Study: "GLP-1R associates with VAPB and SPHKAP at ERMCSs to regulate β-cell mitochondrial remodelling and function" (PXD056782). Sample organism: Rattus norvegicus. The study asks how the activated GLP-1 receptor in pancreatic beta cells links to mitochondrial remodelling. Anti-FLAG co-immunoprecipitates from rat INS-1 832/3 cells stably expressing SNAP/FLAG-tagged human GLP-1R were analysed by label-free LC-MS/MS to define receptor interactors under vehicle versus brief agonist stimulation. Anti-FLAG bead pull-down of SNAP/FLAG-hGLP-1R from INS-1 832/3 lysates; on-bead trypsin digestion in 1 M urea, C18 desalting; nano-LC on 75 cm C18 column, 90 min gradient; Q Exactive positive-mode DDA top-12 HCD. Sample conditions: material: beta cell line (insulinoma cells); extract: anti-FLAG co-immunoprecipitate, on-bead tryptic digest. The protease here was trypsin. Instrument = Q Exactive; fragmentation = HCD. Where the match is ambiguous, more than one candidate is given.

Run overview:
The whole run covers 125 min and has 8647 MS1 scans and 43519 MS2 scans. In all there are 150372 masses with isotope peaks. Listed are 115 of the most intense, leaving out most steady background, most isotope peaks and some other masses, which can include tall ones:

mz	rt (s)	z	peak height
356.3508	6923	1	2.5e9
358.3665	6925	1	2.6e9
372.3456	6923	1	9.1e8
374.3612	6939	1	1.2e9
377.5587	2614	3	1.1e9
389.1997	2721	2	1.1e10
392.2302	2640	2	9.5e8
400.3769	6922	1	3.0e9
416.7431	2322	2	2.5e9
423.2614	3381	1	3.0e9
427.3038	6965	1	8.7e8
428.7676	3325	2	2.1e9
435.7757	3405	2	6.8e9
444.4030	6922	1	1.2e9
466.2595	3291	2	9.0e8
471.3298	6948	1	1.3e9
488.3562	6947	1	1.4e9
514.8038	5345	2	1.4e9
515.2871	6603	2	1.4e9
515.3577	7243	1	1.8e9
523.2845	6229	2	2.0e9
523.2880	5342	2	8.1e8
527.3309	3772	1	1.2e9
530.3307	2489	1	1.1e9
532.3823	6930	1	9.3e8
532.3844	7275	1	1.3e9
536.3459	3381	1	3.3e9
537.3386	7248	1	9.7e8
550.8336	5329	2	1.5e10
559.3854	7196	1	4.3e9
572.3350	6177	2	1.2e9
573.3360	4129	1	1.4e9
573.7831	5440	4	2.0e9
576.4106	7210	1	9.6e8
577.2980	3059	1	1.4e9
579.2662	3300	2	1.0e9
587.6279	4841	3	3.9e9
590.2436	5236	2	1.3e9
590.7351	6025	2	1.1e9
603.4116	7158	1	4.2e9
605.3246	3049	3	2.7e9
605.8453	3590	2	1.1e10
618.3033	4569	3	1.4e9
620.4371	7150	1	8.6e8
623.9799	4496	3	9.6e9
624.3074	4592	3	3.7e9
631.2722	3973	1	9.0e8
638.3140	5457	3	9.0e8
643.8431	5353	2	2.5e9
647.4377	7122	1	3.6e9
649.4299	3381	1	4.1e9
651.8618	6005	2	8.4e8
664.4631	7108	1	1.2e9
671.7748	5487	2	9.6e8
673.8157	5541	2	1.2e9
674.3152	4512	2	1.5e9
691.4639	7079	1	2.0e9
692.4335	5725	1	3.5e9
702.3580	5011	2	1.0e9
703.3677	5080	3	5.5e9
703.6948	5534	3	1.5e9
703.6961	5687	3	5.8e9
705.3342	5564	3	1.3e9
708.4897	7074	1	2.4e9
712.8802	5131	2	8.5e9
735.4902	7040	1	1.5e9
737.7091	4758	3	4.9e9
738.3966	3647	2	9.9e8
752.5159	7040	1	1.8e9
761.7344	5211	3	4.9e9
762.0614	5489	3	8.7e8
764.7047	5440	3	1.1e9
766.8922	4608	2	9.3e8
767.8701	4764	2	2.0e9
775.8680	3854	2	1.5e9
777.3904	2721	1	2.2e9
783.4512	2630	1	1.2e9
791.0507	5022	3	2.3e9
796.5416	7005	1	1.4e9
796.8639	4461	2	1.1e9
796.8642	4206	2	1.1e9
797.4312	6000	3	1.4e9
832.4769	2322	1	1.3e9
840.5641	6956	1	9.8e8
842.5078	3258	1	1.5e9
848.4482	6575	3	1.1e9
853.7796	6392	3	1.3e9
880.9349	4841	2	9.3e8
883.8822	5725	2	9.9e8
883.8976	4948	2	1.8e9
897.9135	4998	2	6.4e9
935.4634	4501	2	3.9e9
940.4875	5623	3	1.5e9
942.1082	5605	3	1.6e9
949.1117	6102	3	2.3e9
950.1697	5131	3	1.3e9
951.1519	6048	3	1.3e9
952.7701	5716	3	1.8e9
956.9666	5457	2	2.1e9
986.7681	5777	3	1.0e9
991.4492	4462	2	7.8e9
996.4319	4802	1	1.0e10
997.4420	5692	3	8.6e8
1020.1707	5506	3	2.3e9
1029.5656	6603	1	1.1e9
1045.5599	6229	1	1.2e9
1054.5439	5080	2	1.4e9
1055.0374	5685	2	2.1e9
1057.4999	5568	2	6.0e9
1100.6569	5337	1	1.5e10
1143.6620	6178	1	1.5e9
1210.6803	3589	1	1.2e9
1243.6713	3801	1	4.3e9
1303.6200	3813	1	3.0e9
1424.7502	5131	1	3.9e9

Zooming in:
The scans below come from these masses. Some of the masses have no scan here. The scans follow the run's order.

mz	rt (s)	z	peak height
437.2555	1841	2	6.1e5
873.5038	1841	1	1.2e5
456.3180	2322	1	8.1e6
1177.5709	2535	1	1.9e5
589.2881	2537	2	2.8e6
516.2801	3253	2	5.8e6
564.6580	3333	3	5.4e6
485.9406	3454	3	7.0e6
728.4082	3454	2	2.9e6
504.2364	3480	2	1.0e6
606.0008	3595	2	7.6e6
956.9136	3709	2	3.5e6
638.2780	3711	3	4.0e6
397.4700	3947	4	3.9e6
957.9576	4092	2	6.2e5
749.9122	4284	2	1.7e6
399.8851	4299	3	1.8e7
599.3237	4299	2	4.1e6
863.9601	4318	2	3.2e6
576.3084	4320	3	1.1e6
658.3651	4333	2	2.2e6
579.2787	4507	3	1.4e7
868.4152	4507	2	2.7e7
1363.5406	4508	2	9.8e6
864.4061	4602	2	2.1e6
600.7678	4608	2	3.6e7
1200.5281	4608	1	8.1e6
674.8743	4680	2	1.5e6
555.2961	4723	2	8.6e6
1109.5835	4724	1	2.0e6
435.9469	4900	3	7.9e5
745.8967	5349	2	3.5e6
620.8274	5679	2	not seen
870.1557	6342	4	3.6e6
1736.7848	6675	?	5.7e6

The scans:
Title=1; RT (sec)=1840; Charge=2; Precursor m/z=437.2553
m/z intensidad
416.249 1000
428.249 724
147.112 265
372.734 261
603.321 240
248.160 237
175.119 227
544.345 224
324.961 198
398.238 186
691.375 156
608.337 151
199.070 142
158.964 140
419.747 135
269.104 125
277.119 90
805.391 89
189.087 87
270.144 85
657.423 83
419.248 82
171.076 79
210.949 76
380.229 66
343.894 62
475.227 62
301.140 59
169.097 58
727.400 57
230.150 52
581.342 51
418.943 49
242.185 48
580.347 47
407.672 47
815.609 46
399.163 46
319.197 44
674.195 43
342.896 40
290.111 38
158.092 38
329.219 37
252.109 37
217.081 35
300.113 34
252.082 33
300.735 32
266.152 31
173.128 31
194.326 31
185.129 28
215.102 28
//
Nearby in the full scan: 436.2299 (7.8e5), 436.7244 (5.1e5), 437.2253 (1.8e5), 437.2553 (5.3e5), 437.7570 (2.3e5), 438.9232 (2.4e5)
Identified fragments: y1 +K = 147.112 | y2 +T = 248.160 | y3 +A = 319.197 | y4 +P = 416.249 | y5 +K = 544.345 | y6 +L = 657.423 | y6++ = 329.219 | y7++ +S = 372.734 | b2 +ES = 217.081 | b7 = 727.400 | y2-H2O = 230.150 | y4-H2O = 398.238 | b2-H2O = 199.070 | b6-H2O = 608.337 | a2 = 189.087 | prec-H2O++ = 428.249 | int. PA = 169.097 | int. LK = 242.185 | int. PAT = 270.144
ID: ESLKPATK
Match probability: 0.99

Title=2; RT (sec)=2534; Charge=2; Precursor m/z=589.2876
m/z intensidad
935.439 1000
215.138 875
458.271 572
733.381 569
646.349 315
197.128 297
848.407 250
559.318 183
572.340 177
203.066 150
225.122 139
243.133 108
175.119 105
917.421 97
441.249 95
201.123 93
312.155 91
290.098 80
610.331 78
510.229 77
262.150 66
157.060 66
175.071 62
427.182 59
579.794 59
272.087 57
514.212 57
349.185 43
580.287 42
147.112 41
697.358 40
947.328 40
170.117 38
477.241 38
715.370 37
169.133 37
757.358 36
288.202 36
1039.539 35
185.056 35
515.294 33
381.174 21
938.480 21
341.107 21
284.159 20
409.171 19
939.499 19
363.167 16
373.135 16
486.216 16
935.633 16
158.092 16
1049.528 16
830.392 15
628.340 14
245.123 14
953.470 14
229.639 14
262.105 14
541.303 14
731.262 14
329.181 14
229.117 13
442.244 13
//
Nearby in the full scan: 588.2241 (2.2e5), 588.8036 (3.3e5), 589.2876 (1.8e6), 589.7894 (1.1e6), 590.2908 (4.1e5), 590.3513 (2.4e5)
Identified fragments: y1 +R = 175.119 | y2 +S = 262.150 | y4 +PV = 458.271 | y5 +T = 559.318 | y6 +S = 646.349 | y7 +S = 733.381 | y8 +D = 848.407 | y9 +S = 935.439 | b2 +EI = 243.133 | y1-NH3 = 158.092 | y2-NH3 = 245.123 | y4-NH3 = 441.249 | y5-H2O = 541.303 | y6-H2O = 628.340 | y7-H2O = 715.370 | y8-H2O = 830.392 | y9-H2O = 917.421 | b2-H2O = 225.122 | b3-H2O = 312.155 | b4-H2O = 427.182 | b5-H2O = 514.212 | a2 = 215.138 | prec-H2O++ = 580.287 | int. SS-H2O = 157.060 | int. PV-CO = 169.133 | int. SS = 175.071 | int. SD-H2O = 185.056 | int. PV = 197.128 | int. IS = 201.123 | int. SD = 203.066 | int. SDS-H2O = 272.087 | int. PVS = 284.159 | int. SDS = 290.098
ID: EISDSSTPVSR
Match probability: 0.99

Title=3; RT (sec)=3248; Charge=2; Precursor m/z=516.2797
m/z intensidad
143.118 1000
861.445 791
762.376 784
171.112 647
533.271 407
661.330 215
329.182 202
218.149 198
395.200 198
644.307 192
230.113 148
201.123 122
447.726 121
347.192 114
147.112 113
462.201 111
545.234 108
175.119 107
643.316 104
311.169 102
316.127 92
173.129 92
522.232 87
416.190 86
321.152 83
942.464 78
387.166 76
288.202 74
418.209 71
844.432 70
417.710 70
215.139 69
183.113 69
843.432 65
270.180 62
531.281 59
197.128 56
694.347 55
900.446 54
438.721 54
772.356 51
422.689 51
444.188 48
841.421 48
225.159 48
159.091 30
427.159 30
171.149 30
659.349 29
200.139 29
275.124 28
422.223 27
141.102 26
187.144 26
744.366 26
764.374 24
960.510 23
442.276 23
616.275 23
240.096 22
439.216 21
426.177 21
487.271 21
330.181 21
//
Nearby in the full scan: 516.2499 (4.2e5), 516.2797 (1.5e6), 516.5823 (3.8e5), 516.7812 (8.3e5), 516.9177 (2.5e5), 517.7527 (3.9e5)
Identified fragments: y1 +K = 147.112 | y2 +A = 218.149 | y3 +E = 347.192 | y4 +W = 533.271 | y5 +Q = 661.330 | y6 +T = 762.376 | y7 +V = 861.445 | y8 +V = 960.510 | b2 +AV = 171.112 | b3 +V = 270.180 | y2-H2O = 200.139 | y2-NH3 = 201.123 | y3-H2O = 329.182 | y5-H2O = 643.316 | y5-NH3 = 644.307 | y6-H2O = 744.366 | y7-H2O = 843.432 | y7-H2O++ = 422.223 | a2 = 143.118 | int. TQ = 230.113 | int. WE = 316.127 | int. WEA = 387.166 | int. TQW = 416.190 | int. QWE-H2O = 426.177 | int. QWE = 444.188 | int. TQWE = 545.234 | Imm-W = 159.091
ID: AVVTQWEAK
Match probability: 0.99

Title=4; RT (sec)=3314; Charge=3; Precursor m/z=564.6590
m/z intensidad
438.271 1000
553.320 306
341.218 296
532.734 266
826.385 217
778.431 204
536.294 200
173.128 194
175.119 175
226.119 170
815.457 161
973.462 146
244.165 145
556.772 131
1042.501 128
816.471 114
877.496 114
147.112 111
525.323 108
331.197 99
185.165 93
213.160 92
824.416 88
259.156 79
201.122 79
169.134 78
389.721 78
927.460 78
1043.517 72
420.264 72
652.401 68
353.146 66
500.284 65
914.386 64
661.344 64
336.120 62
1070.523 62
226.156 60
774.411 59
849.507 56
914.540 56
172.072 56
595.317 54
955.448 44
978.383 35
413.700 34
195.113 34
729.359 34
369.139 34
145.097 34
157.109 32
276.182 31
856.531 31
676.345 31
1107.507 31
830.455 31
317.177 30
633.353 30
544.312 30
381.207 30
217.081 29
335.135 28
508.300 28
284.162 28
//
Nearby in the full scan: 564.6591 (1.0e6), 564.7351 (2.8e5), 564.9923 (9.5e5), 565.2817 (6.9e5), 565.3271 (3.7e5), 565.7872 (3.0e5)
Identified fragments: y1 +K = 147.112 | y2 +P = 244.165 | y3 +P = 341.218 | y4 +P = 438.271 | y5++ +I = 276.182 | y6 +T = 652.401 | y8 +VY = 914.540 | b5 = 553.320 | b7 +PQ = 778.431 | b7++ = 389.721 | b8 +V = 877.496 | y2-H2O = 226.156 | b5-NH3 = 536.294 | b6-NH3++ = 317.177 | b7-NH3++ = 381.207 | a5 = 525.323 | a8 = 849.507 | int. PP = 195.113 | int. PQ = 226.119
ID: (carb)-GRPKAPQVYTIPPPK
Match probability: 0.65
Could also be: GRPK(carb)APQVYTIPPPK (0.20); none of these (0.15)
The doubt is over which residue is modified.

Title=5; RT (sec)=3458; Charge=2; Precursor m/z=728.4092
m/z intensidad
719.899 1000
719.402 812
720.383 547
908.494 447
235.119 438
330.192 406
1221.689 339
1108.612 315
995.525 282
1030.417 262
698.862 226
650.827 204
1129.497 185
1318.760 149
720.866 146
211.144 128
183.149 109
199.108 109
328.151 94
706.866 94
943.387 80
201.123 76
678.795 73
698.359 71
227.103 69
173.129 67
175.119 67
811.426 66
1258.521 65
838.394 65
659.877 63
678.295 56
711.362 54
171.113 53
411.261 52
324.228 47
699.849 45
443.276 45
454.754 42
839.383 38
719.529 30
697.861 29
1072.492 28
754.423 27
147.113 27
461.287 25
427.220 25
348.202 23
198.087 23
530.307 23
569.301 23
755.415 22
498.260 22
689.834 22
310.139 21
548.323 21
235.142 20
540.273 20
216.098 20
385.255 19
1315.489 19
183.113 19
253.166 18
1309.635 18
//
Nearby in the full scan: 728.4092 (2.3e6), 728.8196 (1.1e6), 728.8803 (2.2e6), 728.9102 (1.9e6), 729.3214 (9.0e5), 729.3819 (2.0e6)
Identified fragments: y1 +R = 175.119 | y3 +PL = 385.255 | y7 = 754.423 | y9 +PG = 908.494 | y9++ = 454.754 | y10 +S = 995.525 | y10++ = 498.260 | y11 +L = 1108.612 | y12 +L = 1221.689 | y13 +P = 1318.760 | y13++ = 659.877 | b2 +HP = 235.119 | b3 +L = 348.202 | b4 +L = 461.287 | b5 +S = 548.323 | b3-H2O = 330.192 | b4-H2O = 443.276 | b5-H2O = 530.307 | prec-H2O++ = 719.402 | prec-NH3++ = 719.899 | int. LS-CO = 173.129 | int. LS-H2O = 183.113 | int. PL-CO = 183.149 | int. QS-H2O = 198.087 | int. LS = 201.123 | int. PL = 211.144 | int. QS = 216.098 | int. PLL = 324.228 | int. PLLS = 411.261
ID: HPLLSPGGPQSPLR
Match probability: 0.99

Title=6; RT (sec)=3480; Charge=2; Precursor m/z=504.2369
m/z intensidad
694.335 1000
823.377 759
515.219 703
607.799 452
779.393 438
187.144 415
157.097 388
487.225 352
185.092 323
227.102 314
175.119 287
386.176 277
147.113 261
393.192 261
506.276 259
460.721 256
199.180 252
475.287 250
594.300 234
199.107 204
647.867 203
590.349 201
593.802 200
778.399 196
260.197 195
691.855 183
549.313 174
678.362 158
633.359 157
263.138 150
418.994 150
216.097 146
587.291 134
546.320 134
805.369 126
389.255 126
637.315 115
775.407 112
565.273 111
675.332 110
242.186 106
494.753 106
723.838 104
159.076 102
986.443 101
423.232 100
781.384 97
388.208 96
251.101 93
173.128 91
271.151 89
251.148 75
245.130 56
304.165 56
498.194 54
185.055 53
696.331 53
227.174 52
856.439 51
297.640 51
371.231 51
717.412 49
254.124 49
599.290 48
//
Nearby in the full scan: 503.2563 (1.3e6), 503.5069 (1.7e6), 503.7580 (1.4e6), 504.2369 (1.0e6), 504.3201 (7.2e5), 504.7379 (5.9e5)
Identified fragments: y1 +R = 175.119 | y3 +SM = 393.192 | y4 +I = 506.276 | y5 +M = 637.315 | y6 +G = 694.335 | y7 +E = 823.377 | y8++ +P = 460.721 | b2 +SP = 185.092 | y4-NH3++ = 245.130 | y7-H2O = 805.369 | a2 = 157.097
ID: SPEGMISMR
Match probability: 0.99
Likely interfering peptide: NRDELGFRPEYSASQLK, charge 4, m/z 503.26; its peaks: y1 = 147.113 | y2 = 260.197 | b2 = 271.151 | b3 = 386.176 | y4 = 475.287 | b4 = 515.219 | y5 = 546.320 | y6 = 633.359

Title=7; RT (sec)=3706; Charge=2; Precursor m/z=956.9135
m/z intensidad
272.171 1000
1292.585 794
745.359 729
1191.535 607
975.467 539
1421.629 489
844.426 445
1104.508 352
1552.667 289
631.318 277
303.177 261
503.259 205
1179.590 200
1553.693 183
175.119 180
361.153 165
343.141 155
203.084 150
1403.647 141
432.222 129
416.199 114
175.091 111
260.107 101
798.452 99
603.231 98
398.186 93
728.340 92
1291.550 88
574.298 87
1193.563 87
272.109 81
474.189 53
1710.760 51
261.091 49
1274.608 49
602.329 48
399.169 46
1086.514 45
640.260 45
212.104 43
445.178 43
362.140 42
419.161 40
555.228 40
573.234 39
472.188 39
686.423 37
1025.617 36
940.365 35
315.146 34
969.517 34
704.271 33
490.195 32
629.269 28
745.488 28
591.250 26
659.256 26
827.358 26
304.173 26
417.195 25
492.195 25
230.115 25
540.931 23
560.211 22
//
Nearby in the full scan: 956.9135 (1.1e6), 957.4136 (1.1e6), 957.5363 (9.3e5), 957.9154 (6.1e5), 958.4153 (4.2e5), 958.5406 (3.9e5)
Identified fragments: y1 +R = 175.119 | y2 +Q = 303.177 | y3 +E = 432.222 | y4 +A = 503.259 | y5 +A = 574.298 | y6 +G = 631.318 | y7 +N = 745.359 | y8 +V = 844.426 | y9 +M = 975.467 | y10 +E = 1104.508 | y11 +S = 1191.535 | y12 +T = 1292.585 | y13 +E = 1421.629 | y14 +M = 1552.667 | y15++ +T = 827.358 | y16 +G = 1710.760 | b2 +MA = 203.084 | b3 +G = 260.107 | b4 +T = 361.153 | b5 +M = 492.195 | y7-NH3 = 728.340 | y10-H2O = 1086.514 | b4-H2O = 343.141 | b5-H2O = 474.189 | b6-H2O = 603.231 | b7-H2O = 704.271 | a2 = 175.091 | int. AGT-H2O = 212.104 | int. AGT = 230.115 | int. ME = 261.091 | int. TME = 362.140 | int. GTME = 419.161
ID: MAGTMETSEMVNGAAEQR
Match probability: 0.99

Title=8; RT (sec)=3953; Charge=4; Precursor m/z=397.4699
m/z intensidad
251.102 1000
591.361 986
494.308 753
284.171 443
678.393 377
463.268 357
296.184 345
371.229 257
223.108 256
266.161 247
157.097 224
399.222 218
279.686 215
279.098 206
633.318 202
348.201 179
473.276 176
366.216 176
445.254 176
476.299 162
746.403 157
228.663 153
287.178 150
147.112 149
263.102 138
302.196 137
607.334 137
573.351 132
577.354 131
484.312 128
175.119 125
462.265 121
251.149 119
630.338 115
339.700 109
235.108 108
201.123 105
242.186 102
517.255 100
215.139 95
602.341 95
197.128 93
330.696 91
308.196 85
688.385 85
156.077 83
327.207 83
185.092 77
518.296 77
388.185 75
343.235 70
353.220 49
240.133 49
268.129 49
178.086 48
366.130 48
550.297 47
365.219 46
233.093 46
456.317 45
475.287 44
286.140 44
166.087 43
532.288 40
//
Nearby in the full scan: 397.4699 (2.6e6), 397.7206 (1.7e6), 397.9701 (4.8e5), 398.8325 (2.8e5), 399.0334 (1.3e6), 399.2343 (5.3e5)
Identified fragments: y1 +K = 147.112 | y2 +H = 284.171 | y4 +PL = 494.308 | y5 +P = 591.361 | y5++ = 296.184 | y6 +S = 678.393 | y6++ = 339.700 | b2 +LK = 242.186 | b3 +E = 371.229 | b4 +L = 484.312 | b6 +FD = 746.403 | y2-H2O = 266.161 | y4-H2O = 476.299 | y6-H2O++ = 330.696 | b3-H2O = 353.220 | a3 = 343.235 | a4 = 456.317 | int. PPL = 308.196 | int. PLH = 348.201 | int. DYS = 366.130 | int. PPLH = 445.254 | int. KELF = 518.296
ID: LKELFDYSPPLHK
Match probability: 0.99

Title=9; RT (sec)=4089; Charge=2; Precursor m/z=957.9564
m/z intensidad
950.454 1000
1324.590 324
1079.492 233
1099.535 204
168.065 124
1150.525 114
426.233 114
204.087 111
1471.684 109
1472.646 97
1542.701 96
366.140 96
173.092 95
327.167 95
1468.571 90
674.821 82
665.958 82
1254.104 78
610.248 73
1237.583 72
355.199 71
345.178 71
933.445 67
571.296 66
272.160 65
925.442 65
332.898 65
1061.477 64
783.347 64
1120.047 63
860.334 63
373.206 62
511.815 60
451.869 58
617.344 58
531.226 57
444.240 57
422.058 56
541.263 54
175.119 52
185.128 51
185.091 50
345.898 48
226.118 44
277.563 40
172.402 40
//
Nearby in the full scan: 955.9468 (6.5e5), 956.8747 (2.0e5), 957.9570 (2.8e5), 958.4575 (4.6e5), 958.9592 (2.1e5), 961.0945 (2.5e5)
Identified fragments: y9 = 950.454 | y10 +E = 1079.492 | y11 +A = 1150.525 | y12 +S = 1237.583 | y13 +S = 1324.590 | y14 +F = 1471.684 | y15 +A = 1542.701 | b2 +TA = 173.092 | b3 +V = 272.160 | b4 +T = 373.206 | b5 +A = 444.240 | y9-NH3 = 933.445 | y10-H2O = 1061.477 | b4-H2O = 355.199 | b5-H2O = 426.233
ID: TAVTAFSSAEPGTSEQGFK
Match probability: 0.99

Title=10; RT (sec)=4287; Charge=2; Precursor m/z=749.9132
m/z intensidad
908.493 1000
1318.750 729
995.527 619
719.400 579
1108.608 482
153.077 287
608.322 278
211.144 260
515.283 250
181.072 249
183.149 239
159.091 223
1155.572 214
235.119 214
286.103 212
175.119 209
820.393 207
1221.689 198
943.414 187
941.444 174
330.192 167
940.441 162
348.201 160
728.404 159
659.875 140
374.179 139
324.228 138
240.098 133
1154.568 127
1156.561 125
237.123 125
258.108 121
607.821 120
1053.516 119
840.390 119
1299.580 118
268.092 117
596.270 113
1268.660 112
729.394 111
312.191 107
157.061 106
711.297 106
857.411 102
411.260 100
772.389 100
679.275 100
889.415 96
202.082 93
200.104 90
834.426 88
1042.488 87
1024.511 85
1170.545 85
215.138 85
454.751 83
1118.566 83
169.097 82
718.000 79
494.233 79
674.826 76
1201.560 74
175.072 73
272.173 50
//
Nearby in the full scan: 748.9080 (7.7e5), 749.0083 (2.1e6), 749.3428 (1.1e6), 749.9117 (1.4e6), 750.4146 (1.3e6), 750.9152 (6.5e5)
Identified fragments: y1 +R = 175.119 | y9 = 908.493 | y9++ = 454.751 | y10 +S = 995.527 | y11 +L = 1108.608 | y12 +L = 1221.689 | y13 +P = 1318.750 | y13++ = 659.875 | b1 +(carb)-H = 181.072 | a1 = 153.077 | int. PLL = 324.228 | int. PLLS = 411.260
ID: (carb)-HPLLSPGGPQSPLR
Match probability: 0.40
Could also be: none of these (0.60)

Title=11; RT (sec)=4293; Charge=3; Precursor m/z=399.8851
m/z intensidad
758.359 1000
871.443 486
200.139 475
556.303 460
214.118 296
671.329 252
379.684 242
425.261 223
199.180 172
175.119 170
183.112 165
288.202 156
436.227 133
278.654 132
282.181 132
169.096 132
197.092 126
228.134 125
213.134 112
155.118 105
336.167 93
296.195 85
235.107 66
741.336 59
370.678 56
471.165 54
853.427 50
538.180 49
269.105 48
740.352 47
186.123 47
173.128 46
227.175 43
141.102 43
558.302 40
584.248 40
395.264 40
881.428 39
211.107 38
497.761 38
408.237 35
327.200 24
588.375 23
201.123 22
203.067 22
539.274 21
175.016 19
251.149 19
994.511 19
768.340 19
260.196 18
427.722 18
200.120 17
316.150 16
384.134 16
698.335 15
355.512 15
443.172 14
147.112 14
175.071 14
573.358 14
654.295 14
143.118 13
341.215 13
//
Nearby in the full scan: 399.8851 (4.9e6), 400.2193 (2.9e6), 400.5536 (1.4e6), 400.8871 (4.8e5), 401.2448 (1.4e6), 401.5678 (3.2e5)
Identified fragments: y1 +R = 175.119 | y2 +L = 288.202 | y3 +H = 425.261 | y3++ = 213.134 | y4 +M = 556.303 | y4++ = 278.654 | y5 +D = 671.329 | y5++ = 336.167 | y6 +S = 758.359 | y6++ = 379.684 | y7 +L = 871.443 | y7++ = 436.227 | b2 +VN = 214.118 | b3 +I = 327.200 | y3-NH3 = 408.237 | y4-NH3 = 539.274 | y5-NH3 = 654.295 | y6-H2O = 740.352 | y6-NH3 = 741.336 | y6-H2O++ = 370.678 | y7-H2O = 853.427 | b2-NH3 = 197.092 | a2 = 186.123 | int. LS-CO = 173.128 | int. SD-CO = 175.071 | int. LS-H2O = 183.112 | int. IL-CO = 199.180 | int. NI-CO = 200.139 | int. LS = 201.123 | int. SD = 203.067 | int. IL = 227.175 | int. NI = 228.134 | int. HL = 251.149 | int. MH = 269.105 | int. LSD = 316.150 | int. NIL = 341.215 | int. DMH = 384.134 | int. SDMH = 471.165
ID: VNILSDMHLR
Match probability: 0.99

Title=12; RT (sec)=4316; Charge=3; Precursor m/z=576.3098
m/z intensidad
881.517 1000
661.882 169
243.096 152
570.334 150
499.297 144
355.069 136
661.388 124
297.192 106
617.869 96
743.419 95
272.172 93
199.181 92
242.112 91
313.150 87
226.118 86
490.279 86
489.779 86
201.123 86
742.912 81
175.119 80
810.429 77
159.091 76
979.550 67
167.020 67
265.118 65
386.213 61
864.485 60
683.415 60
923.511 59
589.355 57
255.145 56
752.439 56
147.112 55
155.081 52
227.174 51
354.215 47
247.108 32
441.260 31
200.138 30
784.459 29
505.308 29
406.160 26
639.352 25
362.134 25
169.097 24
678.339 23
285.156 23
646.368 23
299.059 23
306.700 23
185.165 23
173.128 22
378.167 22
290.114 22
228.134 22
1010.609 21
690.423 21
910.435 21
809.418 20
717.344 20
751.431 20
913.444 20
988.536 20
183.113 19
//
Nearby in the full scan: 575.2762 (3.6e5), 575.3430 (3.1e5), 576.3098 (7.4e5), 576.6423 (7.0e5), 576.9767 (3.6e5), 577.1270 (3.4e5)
Identified fragments: y1 +R = 175.119 | y2 +P = 272.172 | y3 +N = 386.213 | y4 +L = 499.297 | y5 +A = 570.334 | y6 +L = 683.415 | y7 +T = 784.459 | y8 +P = 881.517 | y8++ = 441.260 | y9++ +K = 505.308 | y11++ +PA = 589.355 | y12++ +G = 617.869 | y13++ +S = 661.388 | y14++ +Y = 742.912 | b2 +(ac)-AE = 243.096 | b3 +Y = 406.160 | y2-NH3 = 255.145 | y8-NH3 = 864.485 | a3 = 378.167 | int. GP = 155.081 | int. PA = 169.097 | int. AK = 200.138 | int. GPA = 226.118 | int. LN = 228.134 | int. SGP = 242.112 | int. PAK = 297.192 | int. SGPA = 313.150 | int. GPAK = 354.215 | y14++ M+1 = 743.419
ID: (ac)-AEYSGPAKPTLALNPR
Match probability: 0.99

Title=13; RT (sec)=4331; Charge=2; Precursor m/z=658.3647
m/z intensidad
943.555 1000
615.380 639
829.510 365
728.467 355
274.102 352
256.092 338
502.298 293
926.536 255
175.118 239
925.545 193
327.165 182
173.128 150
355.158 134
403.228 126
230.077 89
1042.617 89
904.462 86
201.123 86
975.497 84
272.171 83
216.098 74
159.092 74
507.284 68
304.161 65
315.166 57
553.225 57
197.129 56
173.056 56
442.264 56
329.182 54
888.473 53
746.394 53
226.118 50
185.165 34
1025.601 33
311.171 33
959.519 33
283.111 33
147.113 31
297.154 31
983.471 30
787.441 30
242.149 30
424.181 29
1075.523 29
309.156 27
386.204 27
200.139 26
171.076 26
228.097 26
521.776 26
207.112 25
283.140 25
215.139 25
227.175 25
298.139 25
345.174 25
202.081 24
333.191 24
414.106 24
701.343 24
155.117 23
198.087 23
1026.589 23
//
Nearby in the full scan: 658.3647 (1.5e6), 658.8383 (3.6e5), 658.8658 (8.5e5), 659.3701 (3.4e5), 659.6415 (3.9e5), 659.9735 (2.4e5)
Identified fragments: y1 +R = 175.118 | y2 +E = 304.161 | y3 +V = 403.228 | y4 +V = 502.298 | y5 +I = 615.380 | y6 +I = 728.467 | y7 +T = 829.510 | y8 +N = 943.555 | y9 +V = 1042.617 | b2 +GD = 173.056 | b3 +T = 274.102 | b7 = 701.343 | y3-NH3 = 386.204 | y8-H2O = 925.545 | y8-NH3 = 926.536 | y9-NH3 = 1025.601 | b3-H2O = 256.092 | b4-H2O = 355.158 | int. TV-CO = 173.128 | int. TI-H2O = 197.129 | int. NT-H2O = 198.087 | int. TV = 201.123 | int. TI = 215.139 | int. NT = 216.098 | int. II = 227.175 | int. TVN-H2O = 297.154 | int. NTI-H2O = 311.171 | int. TVN = 315.166 | int. NTI = 329.182 | int. NTII = 442.264
ID: GDTVNTIIVVER
Match probability: 0.99

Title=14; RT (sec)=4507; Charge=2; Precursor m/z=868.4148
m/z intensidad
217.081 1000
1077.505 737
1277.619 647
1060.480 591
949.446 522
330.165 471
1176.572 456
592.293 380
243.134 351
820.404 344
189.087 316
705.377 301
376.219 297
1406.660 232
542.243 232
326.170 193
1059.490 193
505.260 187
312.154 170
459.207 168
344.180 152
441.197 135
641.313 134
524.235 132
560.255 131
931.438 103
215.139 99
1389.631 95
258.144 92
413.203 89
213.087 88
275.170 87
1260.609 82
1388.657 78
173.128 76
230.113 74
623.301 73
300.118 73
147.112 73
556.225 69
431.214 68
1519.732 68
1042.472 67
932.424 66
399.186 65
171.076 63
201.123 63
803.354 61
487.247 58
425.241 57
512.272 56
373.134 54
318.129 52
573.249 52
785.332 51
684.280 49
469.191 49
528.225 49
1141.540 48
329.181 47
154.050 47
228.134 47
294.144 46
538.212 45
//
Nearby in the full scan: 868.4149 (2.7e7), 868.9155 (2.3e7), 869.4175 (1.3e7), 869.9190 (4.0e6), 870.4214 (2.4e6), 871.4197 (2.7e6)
Identified fragments: y1 +K = 147.112 | y2 +Q = 275.170 | y3 +T = 376.219 | y4 +E = 505.260 | y5 +S = 592.293 | y6 +L = 705.377 | y7 +D = 820.404 | y8 +E = 949.446 | y9 +Q = 1077.505 | y10 +V = 1176.572 | y11 +T = 1277.619 | y12 +E = 1406.660 | y13 +L = 1519.732 | b2 +SE = 217.081 | b3 +L = 330.165 | b4 +E = 459.207 | b5 +T = 560.255 | y2-NH3 = 258.144 | y4-H2O = 487.247 | y8-H2O = 931.438 | y8-NH3 = 932.424 | y9-H2O = 1059.490 | y9-NH3 = 1060.480 | y12-H2O = 1388.657 | y12-NH3 = 1389.631 | b3-H2O = 312.154 | b4-H2O = 441.197 | b5-H2O = 542.243 | b6-H2O = 641.313 | a2 = 189.087 | a4 = 431.214 | int. TV-CO = 173.128 | int. TV = 201.123 | int. EL-CO = 215.139 | int. VQ = 228.134 | int. TQ = 230.113 | int. EL = 243.134 | int. SET-H2O = 300.118 | int. SET = 318.129 | int. LET-H2O = 326.170 | int. TVQ = 329.181 | int. LET = 344.180 | int. QED = 373.134
ID: SELETVQEDLSETQK
Match probability: 0.99

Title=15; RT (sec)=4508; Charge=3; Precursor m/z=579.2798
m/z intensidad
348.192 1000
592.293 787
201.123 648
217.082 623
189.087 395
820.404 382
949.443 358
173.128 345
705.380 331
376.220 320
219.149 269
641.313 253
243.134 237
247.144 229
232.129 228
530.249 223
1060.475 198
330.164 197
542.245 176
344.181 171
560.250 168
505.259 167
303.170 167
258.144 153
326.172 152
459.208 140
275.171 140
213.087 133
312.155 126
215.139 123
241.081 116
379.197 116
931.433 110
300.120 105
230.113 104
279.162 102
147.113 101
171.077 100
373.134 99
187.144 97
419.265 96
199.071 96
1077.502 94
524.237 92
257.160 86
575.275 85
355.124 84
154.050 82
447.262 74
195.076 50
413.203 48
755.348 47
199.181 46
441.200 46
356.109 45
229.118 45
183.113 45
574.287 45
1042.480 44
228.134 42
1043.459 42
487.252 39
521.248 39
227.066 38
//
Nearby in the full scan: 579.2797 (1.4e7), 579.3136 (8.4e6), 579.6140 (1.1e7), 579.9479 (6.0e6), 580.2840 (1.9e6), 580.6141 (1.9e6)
Same neutral mass as scan 14, at another charge and at about the same time. The peaks in common include that scan's y2, y3, y4, y5, y6, y7, y8 and y9.
Identified fragments: y1 +K = 147.113 | y2 +Q = 275.171 | y3 +T = 376.220 | y4 +E = 505.259 | y5 +S = 592.293 | y6 +L = 705.380 | y7 +D = 820.404 | y8 +E = 949.443 | y9 +Q = 1077.502 | b2 +SE = 217.082 | b3 +L = 330.164 | b4 +E = 459.208 | b5 +T = 560.250 | y2-H2O = 257.160 | y2-NH3 = 258.144 | y4-H2O = 487.252 | y5-H2O = 574.287 | y5-NH3 = 575.275 | y6-H2O++ = 344.181 | y8-H2O = 931.433 | y9-NH3 = 1060.475 | y9-H2O++ = 530.249 | b2-H2O = 199.071 | b3-H2O = 312.155 | b4-H2O = 441.200 | b5-H2O = 542.245 | b6-H2O = 641.313 | a2 = 189.087 | int. TV-CO = 173.128 | int. TV-H2O = 183.113 | int. TV = 201.123 | int. EL-CO = 215.139 | int. VQ = 228.134 | int. DL = 229.118 | int. TQ = 230.113 | int. EL = 243.134 | int. QED-H2O = 355.124 | int. QED = 373.134
ID: SELETVQEDLSETQK
Match probability: 0.99

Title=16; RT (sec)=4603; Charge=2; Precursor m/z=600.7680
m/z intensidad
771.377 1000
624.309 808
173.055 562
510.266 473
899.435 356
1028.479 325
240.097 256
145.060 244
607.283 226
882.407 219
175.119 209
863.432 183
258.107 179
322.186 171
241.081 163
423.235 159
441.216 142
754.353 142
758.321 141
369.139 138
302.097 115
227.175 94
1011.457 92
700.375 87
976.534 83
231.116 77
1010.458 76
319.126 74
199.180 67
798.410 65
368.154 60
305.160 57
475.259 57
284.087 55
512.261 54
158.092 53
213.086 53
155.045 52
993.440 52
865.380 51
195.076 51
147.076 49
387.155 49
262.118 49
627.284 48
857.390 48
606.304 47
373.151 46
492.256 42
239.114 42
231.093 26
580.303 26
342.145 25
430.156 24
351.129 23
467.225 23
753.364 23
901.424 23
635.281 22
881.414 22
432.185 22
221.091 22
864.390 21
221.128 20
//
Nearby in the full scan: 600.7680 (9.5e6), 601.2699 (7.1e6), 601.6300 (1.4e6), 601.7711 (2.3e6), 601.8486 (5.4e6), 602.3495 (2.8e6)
Identified fragments: y1 +R = 175.119 | y2 +F = 322.186 | y3 +T = 423.235 | y4 +S = 510.266 | y5 +N = 624.309 | y6 +F = 771.377 | y7 +Q = 899.435 | y8 +E = 1028.479 | b1 +(carb)-E = 173.055 | b2 +E = 302.097 | b3 +Q = 430.156 | y1-NH3 = 158.092 | y2-NH3 = 305.160 | y4-H2O = 492.256 | y5-H2O = 606.304 | y5-NH3 = 607.283 | y6-H2O = 753.364 | y6-NH3 = 754.353 | y7-NH3 = 882.407 | y7-H2O++ = 441.216 | y8-H2O = 1010.458 | y8-NH3 = 1011.457 | b2-H2O = 284.087 | a1 = 145.060 | int. EQ-H2O = 240.097 | int. EQ = 258.107 | int. FN = 262.118
ID: (carb)-EEQFNSTFR
Match probability: 0.90

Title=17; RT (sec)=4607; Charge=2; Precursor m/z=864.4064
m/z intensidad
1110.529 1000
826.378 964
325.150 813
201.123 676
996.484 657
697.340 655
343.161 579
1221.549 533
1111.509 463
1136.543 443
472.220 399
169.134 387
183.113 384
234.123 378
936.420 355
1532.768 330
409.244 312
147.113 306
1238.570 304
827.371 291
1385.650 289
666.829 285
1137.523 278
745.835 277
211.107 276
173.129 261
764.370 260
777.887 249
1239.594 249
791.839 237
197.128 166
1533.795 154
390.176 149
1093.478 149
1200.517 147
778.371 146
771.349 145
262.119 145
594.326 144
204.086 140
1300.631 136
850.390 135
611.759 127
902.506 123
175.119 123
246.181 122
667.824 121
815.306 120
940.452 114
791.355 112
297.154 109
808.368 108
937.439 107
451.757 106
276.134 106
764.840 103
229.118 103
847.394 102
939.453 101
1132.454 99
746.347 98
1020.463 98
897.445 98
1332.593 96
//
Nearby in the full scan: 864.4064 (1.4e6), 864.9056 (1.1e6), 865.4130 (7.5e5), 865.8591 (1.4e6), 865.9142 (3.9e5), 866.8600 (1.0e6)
Identified fragments: y1 +K = 147.113 | y2 +V = 246.181 | y3 +Y = 409.244 | y6 +GGA = 594.326 | y7 +C = 697.340 | y8 +E = 826.378 | y9 +I = 939.453 | y10 +G = 996.484 | y11 +N = 1110.529 | y12 +Q = 1238.570 | y13 +F = 1385.650 | b2 +EV = 229.118 | b3 +N = 343.161 | y8-H2O = 808.368 | y12-NH3 = 1221.549 | b2-H2O = 211.107 | b3-H2O = 325.150 | b4-H2O = 472.220 | b7-H2O = 771.349 | a2 = 201.123 | int. NF-CO = 234.123 | int. NF = 262.119 | int. FQ = 276.134 | int. NFQ = 390.176 | y9 M+1 = 940.452
ID: EVNFQNGIECGGAYVK
Match probability: 0.99

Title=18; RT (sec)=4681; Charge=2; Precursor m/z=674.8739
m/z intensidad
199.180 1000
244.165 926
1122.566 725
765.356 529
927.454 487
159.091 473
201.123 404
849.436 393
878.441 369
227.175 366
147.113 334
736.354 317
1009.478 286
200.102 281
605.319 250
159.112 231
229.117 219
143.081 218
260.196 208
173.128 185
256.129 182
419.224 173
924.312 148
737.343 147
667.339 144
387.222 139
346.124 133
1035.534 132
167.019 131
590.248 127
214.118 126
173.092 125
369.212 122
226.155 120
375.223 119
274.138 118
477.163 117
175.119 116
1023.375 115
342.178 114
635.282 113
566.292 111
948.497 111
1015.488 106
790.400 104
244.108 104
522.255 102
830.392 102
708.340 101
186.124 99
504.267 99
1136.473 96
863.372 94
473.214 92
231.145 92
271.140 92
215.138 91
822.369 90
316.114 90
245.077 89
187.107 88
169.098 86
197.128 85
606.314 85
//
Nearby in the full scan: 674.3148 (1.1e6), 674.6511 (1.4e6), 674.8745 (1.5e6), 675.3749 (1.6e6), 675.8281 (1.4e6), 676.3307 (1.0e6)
Identified fragments: y1 +K = 147.113 | y2 +I = 260.196 | y3 +D = 375.223 | y4 +E = 504.267 | y5 +T = 605.319 | y6 +M = 736.354 | y7 +I = 849.436 | y8 +V = 948.497 | y9 +S = 1035.534 | y10 +S = 1122.566 | b2 +II = 227.175 | a2 = 199.180 | int. SSV-H2O = 256.129 | int. SSV = 274.138 | int. TED = 346.124 | int. ISSV = 387.222 | int. MTED = 477.163
ID: IISSVIMTEDIK
Match probability: 0.99

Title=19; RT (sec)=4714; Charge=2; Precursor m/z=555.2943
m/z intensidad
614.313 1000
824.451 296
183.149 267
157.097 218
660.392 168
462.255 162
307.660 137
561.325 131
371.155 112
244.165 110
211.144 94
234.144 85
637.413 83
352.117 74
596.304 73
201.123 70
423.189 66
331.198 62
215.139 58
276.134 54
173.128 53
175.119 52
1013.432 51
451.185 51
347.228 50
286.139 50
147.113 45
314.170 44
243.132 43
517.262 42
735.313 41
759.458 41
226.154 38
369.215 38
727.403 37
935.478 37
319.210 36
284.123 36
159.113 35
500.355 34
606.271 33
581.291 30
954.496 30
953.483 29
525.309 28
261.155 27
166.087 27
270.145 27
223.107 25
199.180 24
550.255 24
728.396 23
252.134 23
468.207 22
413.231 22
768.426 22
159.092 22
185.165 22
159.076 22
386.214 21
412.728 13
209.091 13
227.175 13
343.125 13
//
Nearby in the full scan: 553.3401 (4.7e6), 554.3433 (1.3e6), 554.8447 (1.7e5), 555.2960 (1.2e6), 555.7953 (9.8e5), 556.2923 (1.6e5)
Identified fragments: y1 +K = 147.113 | y2 +P = 244.165 | y3 +S = 331.198 | y5 +GE = 517.262 | y6 +P = 614.313 | y6++ = 307.660 | y7 +I = 727.403 | y8 +P = 824.451 | y8++ = 412.728 | b1 +(carb)-I = 157.097 | b2 +E = 286.139 | y2-H2O = 226.154 | y3-NH3 = 314.170 | y6-H2O = 596.304 | y9-H2O = 935.478 | int. PI-CO = 183.149 | int. PI = 211.144 | int. PGE = 284.123 | int. PGES = 371.155 | int. PGESP = 468.207 | int. PIPGES = 581.291
ID: (carb)-IEPIPGESPK
Match probability: 0.90

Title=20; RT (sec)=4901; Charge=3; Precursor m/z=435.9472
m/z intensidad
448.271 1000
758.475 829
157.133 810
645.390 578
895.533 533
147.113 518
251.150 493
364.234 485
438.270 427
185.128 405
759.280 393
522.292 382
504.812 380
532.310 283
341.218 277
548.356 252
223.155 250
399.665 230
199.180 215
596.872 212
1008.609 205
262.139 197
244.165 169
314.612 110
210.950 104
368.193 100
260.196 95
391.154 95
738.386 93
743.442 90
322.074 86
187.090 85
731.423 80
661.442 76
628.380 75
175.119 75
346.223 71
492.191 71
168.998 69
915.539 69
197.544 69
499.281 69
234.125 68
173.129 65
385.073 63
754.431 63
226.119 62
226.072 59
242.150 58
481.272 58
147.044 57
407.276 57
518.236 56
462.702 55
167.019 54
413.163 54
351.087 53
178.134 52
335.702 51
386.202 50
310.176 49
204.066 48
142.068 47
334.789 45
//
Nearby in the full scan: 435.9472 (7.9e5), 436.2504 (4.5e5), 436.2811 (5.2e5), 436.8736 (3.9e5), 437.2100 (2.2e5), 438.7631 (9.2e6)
Identified fragments: y1 +K = 147.113 | y2 +I = 260.196 | y5 +NGT = 532.310 | y6 +I = 645.390 | y7 +L = 758.475 | y8 +H = 895.533 | y8++ = 448.271 | y9 +L = 1008.609 | y9++ = 504.812 | y11++ +AI = 596.872 | b2 +LA = 185.128 | b5 +ILH = 548.356 | b6 +L = 661.442 | a2 = 157.133 | int. LH-CO = 223.155 | int. LH = 251.150 | int. LIN = 341.218 | int. ILH = 364.234 | int. INGT = 386.202
ID: LAILHLINGTIK
Match probability: 0.99

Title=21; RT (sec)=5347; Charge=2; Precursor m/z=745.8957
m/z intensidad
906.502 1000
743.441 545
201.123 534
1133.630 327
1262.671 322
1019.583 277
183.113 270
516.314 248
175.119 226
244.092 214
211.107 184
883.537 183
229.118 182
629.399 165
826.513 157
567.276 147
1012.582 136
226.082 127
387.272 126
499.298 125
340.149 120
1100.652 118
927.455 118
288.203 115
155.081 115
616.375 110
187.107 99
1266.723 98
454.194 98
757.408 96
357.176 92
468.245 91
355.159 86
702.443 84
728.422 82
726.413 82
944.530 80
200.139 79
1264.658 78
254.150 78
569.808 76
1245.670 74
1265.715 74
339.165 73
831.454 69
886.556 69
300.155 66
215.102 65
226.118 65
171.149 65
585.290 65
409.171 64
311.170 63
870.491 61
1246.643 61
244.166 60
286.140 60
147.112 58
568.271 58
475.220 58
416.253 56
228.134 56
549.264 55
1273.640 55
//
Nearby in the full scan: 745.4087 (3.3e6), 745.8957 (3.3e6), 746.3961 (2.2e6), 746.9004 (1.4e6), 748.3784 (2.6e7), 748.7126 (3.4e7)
Identified fragments: y1 +R = 175.119 | y2 +L = 288.203 | y3 +V = 387.272 | y4 +E = 516.314 | y5 +I = 629.399 | y6 +N = 743.441 | y7 +Y = 906.502 | y8 +L = 1019.583 | y9 +N = 1133.630 | y10 +E = 1262.671 | b2 +EV = 229.118 | b5 +ENL = 585.290 | y6-NH3 = 726.413 | b2-H2O = 211.107 | b3-H2O = 340.149 | b4-H2O = 454.194 | b5-H2O = 567.276 | a2 = 201.123 | int. NL-CO = 200.139 | int. EN-H2O = 226.082 | int. NL = 228.134 | int. EN = 244.092 | int. ENL-H2O = 339.165 | int. ENL = 357.176
ID: EVENLYNIEVLR
Match probability: 0.99

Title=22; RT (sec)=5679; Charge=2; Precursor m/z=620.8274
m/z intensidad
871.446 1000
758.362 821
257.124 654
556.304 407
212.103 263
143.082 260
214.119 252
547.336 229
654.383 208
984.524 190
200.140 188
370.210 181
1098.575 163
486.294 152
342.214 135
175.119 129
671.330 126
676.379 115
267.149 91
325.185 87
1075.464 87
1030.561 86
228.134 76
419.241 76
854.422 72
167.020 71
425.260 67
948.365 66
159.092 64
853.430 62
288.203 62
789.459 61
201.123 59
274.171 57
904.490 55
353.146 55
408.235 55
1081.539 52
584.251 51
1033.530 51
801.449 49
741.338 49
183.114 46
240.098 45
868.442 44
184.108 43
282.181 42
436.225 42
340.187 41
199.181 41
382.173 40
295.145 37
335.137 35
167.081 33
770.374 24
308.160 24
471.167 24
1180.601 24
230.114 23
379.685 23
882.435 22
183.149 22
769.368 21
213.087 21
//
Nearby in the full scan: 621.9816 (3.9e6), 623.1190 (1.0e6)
Compared with scan 11, this peptide measures about 43.01 Da heavier. Shared peaks include scan 11's y2, y3, y4, y5, y6, y6++, y7 and y7++. Moved by the same mass: scan 11's b2 to 257.124, b3 to 370.210.
Identified fragments: y1 +R = 175.119 | y2 +L = 288.203 | y3 +H = 425.260 | y4 +M = 556.304 | y5 +D = 671.330 | y6 +S = 758.362 | y6++ = 379.685 | y7 +L = 871.446 | y7++ = 436.225 | y8 +I = 984.524 | y9 +N = 1098.575 | b1 +(carb)-V = 143.082 | b2 +N = 257.124 | b3 +I = 370.210 | y3-NH3 = 408.235 | y6-NH3 = 741.338 | y7-H2O = 853.430 | y7-NH3 = 854.422 | y9-NH3 = 1081.539 | b2-NH3 = 240.098 | a3 = 342.214 | int. LS-H2O = 183.114 | int. NI-CO = 200.140 | int. LS = 201.123 | int. NI = 228.134 | int. SDMH = 471.167
ID: (carb)-VNILSDMHLR
Match probability: 0.85
Could also be: none of these (0.15)

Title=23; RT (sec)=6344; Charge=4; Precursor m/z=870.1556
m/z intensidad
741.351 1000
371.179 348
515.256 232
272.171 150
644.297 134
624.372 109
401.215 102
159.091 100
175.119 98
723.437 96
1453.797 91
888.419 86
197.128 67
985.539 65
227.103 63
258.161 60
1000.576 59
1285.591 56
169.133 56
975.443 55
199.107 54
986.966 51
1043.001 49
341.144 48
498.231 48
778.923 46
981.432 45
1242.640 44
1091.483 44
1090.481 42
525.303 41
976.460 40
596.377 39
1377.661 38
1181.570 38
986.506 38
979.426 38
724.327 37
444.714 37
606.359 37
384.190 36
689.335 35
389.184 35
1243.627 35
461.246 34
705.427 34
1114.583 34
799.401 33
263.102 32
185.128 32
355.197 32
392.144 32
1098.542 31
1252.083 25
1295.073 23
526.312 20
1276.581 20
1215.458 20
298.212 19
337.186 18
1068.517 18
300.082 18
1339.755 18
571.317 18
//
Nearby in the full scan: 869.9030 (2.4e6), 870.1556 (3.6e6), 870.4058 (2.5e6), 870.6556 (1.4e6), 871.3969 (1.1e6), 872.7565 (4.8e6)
Identified fragments: y1 +R = 175.119 | y3 +PE = 401.215 | y4 +N = 515.256 | y5 +E = 644.297 | y6 +P = 741.351 | y6++ = 371.179 | y7 +F = 888.419 | y7++ = 444.714 | y8 +S = 975.443 | y9 +D = 1090.481 | b2 +VP = 197.128 | b7 = 624.372 | b8 +V = 723.437 | b10 +FD = 985.539 | b11 +E = 1114.583 | b12 +Q = 1242.640 | b19++ = 1043.001 | y3-NH3 = 384.190 | y4-NH3 = 498.231 | y6-NH3 = 724.327 | b7-H2O = 606.359 | b8-H2O = 705.427 | b23-H2O++ = 1285.591 | a2 = 169.133 | a7 = 596.377 | int. PE-CO = 199.107 | int. PE = 227.103 | int. FD = 263.102 | int. PEN = 341.144 | int. PVGT = 355.197 | int. FDE = 392.144 | int. PVGTGL = 525.303 | Imm-W = 159.091 | y9 M+1 = 1091.483
ID: VPVGTGLVFDEQLNDFHCLWDDSFPENPER with an M+2 precursor
Match probability: 0.98

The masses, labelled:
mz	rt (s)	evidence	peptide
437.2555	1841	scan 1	ESLKPATK
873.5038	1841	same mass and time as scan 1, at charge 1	ESLKPATK
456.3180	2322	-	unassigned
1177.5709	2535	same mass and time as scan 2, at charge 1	EISDSSTPVSR
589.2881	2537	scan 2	EISDSSTPVSR
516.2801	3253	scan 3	AVVTQWEAK
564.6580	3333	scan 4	(carb)-GRPKAPQVYTIPPPK (site uncertain)
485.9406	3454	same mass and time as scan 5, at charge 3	HPLLSPGGPQSPLR
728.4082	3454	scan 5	HPLLSPGGPQSPLR
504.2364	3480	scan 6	SPEGMISMR
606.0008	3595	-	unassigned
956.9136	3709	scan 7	MAGTMETSEMVNGAAEQR
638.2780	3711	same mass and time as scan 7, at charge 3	MAGTMETSEMVNGAAEQR
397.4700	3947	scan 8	LKELFDYSPPLHK
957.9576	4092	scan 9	TAVTAFSSAEPGTSEQGFK
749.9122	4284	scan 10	(carb)-HPLLSPGGPQSPLR (only a guess)
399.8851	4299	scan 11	VNILSDMHLR
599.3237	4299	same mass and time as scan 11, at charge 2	VNILSDMHLR
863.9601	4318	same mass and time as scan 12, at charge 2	(ac)-AEYSGPAKPTLALNPR
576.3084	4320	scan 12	(ac)-AEYSGPAKPTLALNPR
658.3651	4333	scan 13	GDTVNTIIVVER
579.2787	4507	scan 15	SELETVQEDLSETQK
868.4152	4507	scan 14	SELETVQEDLSETQK
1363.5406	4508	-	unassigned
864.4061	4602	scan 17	EVNFQNGIECGGAYVK
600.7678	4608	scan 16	(carb)-EEQFNSTFR
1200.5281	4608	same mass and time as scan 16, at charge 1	(carb)-EEQFNSTFR
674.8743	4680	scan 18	IISSVIMTEDIK
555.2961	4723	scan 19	(carb)-IEPIPGESPK
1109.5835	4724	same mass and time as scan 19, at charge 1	(carb)-IEPIPGESPK
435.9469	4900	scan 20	LAILHLINGTIK
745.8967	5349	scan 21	EVENLYNIEVLR
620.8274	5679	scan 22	(carb)-VNILSDMHLR
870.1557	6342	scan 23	VPVGTGLVFDEQLNDFHCLWDDSFPENPER with an M+2 precursor
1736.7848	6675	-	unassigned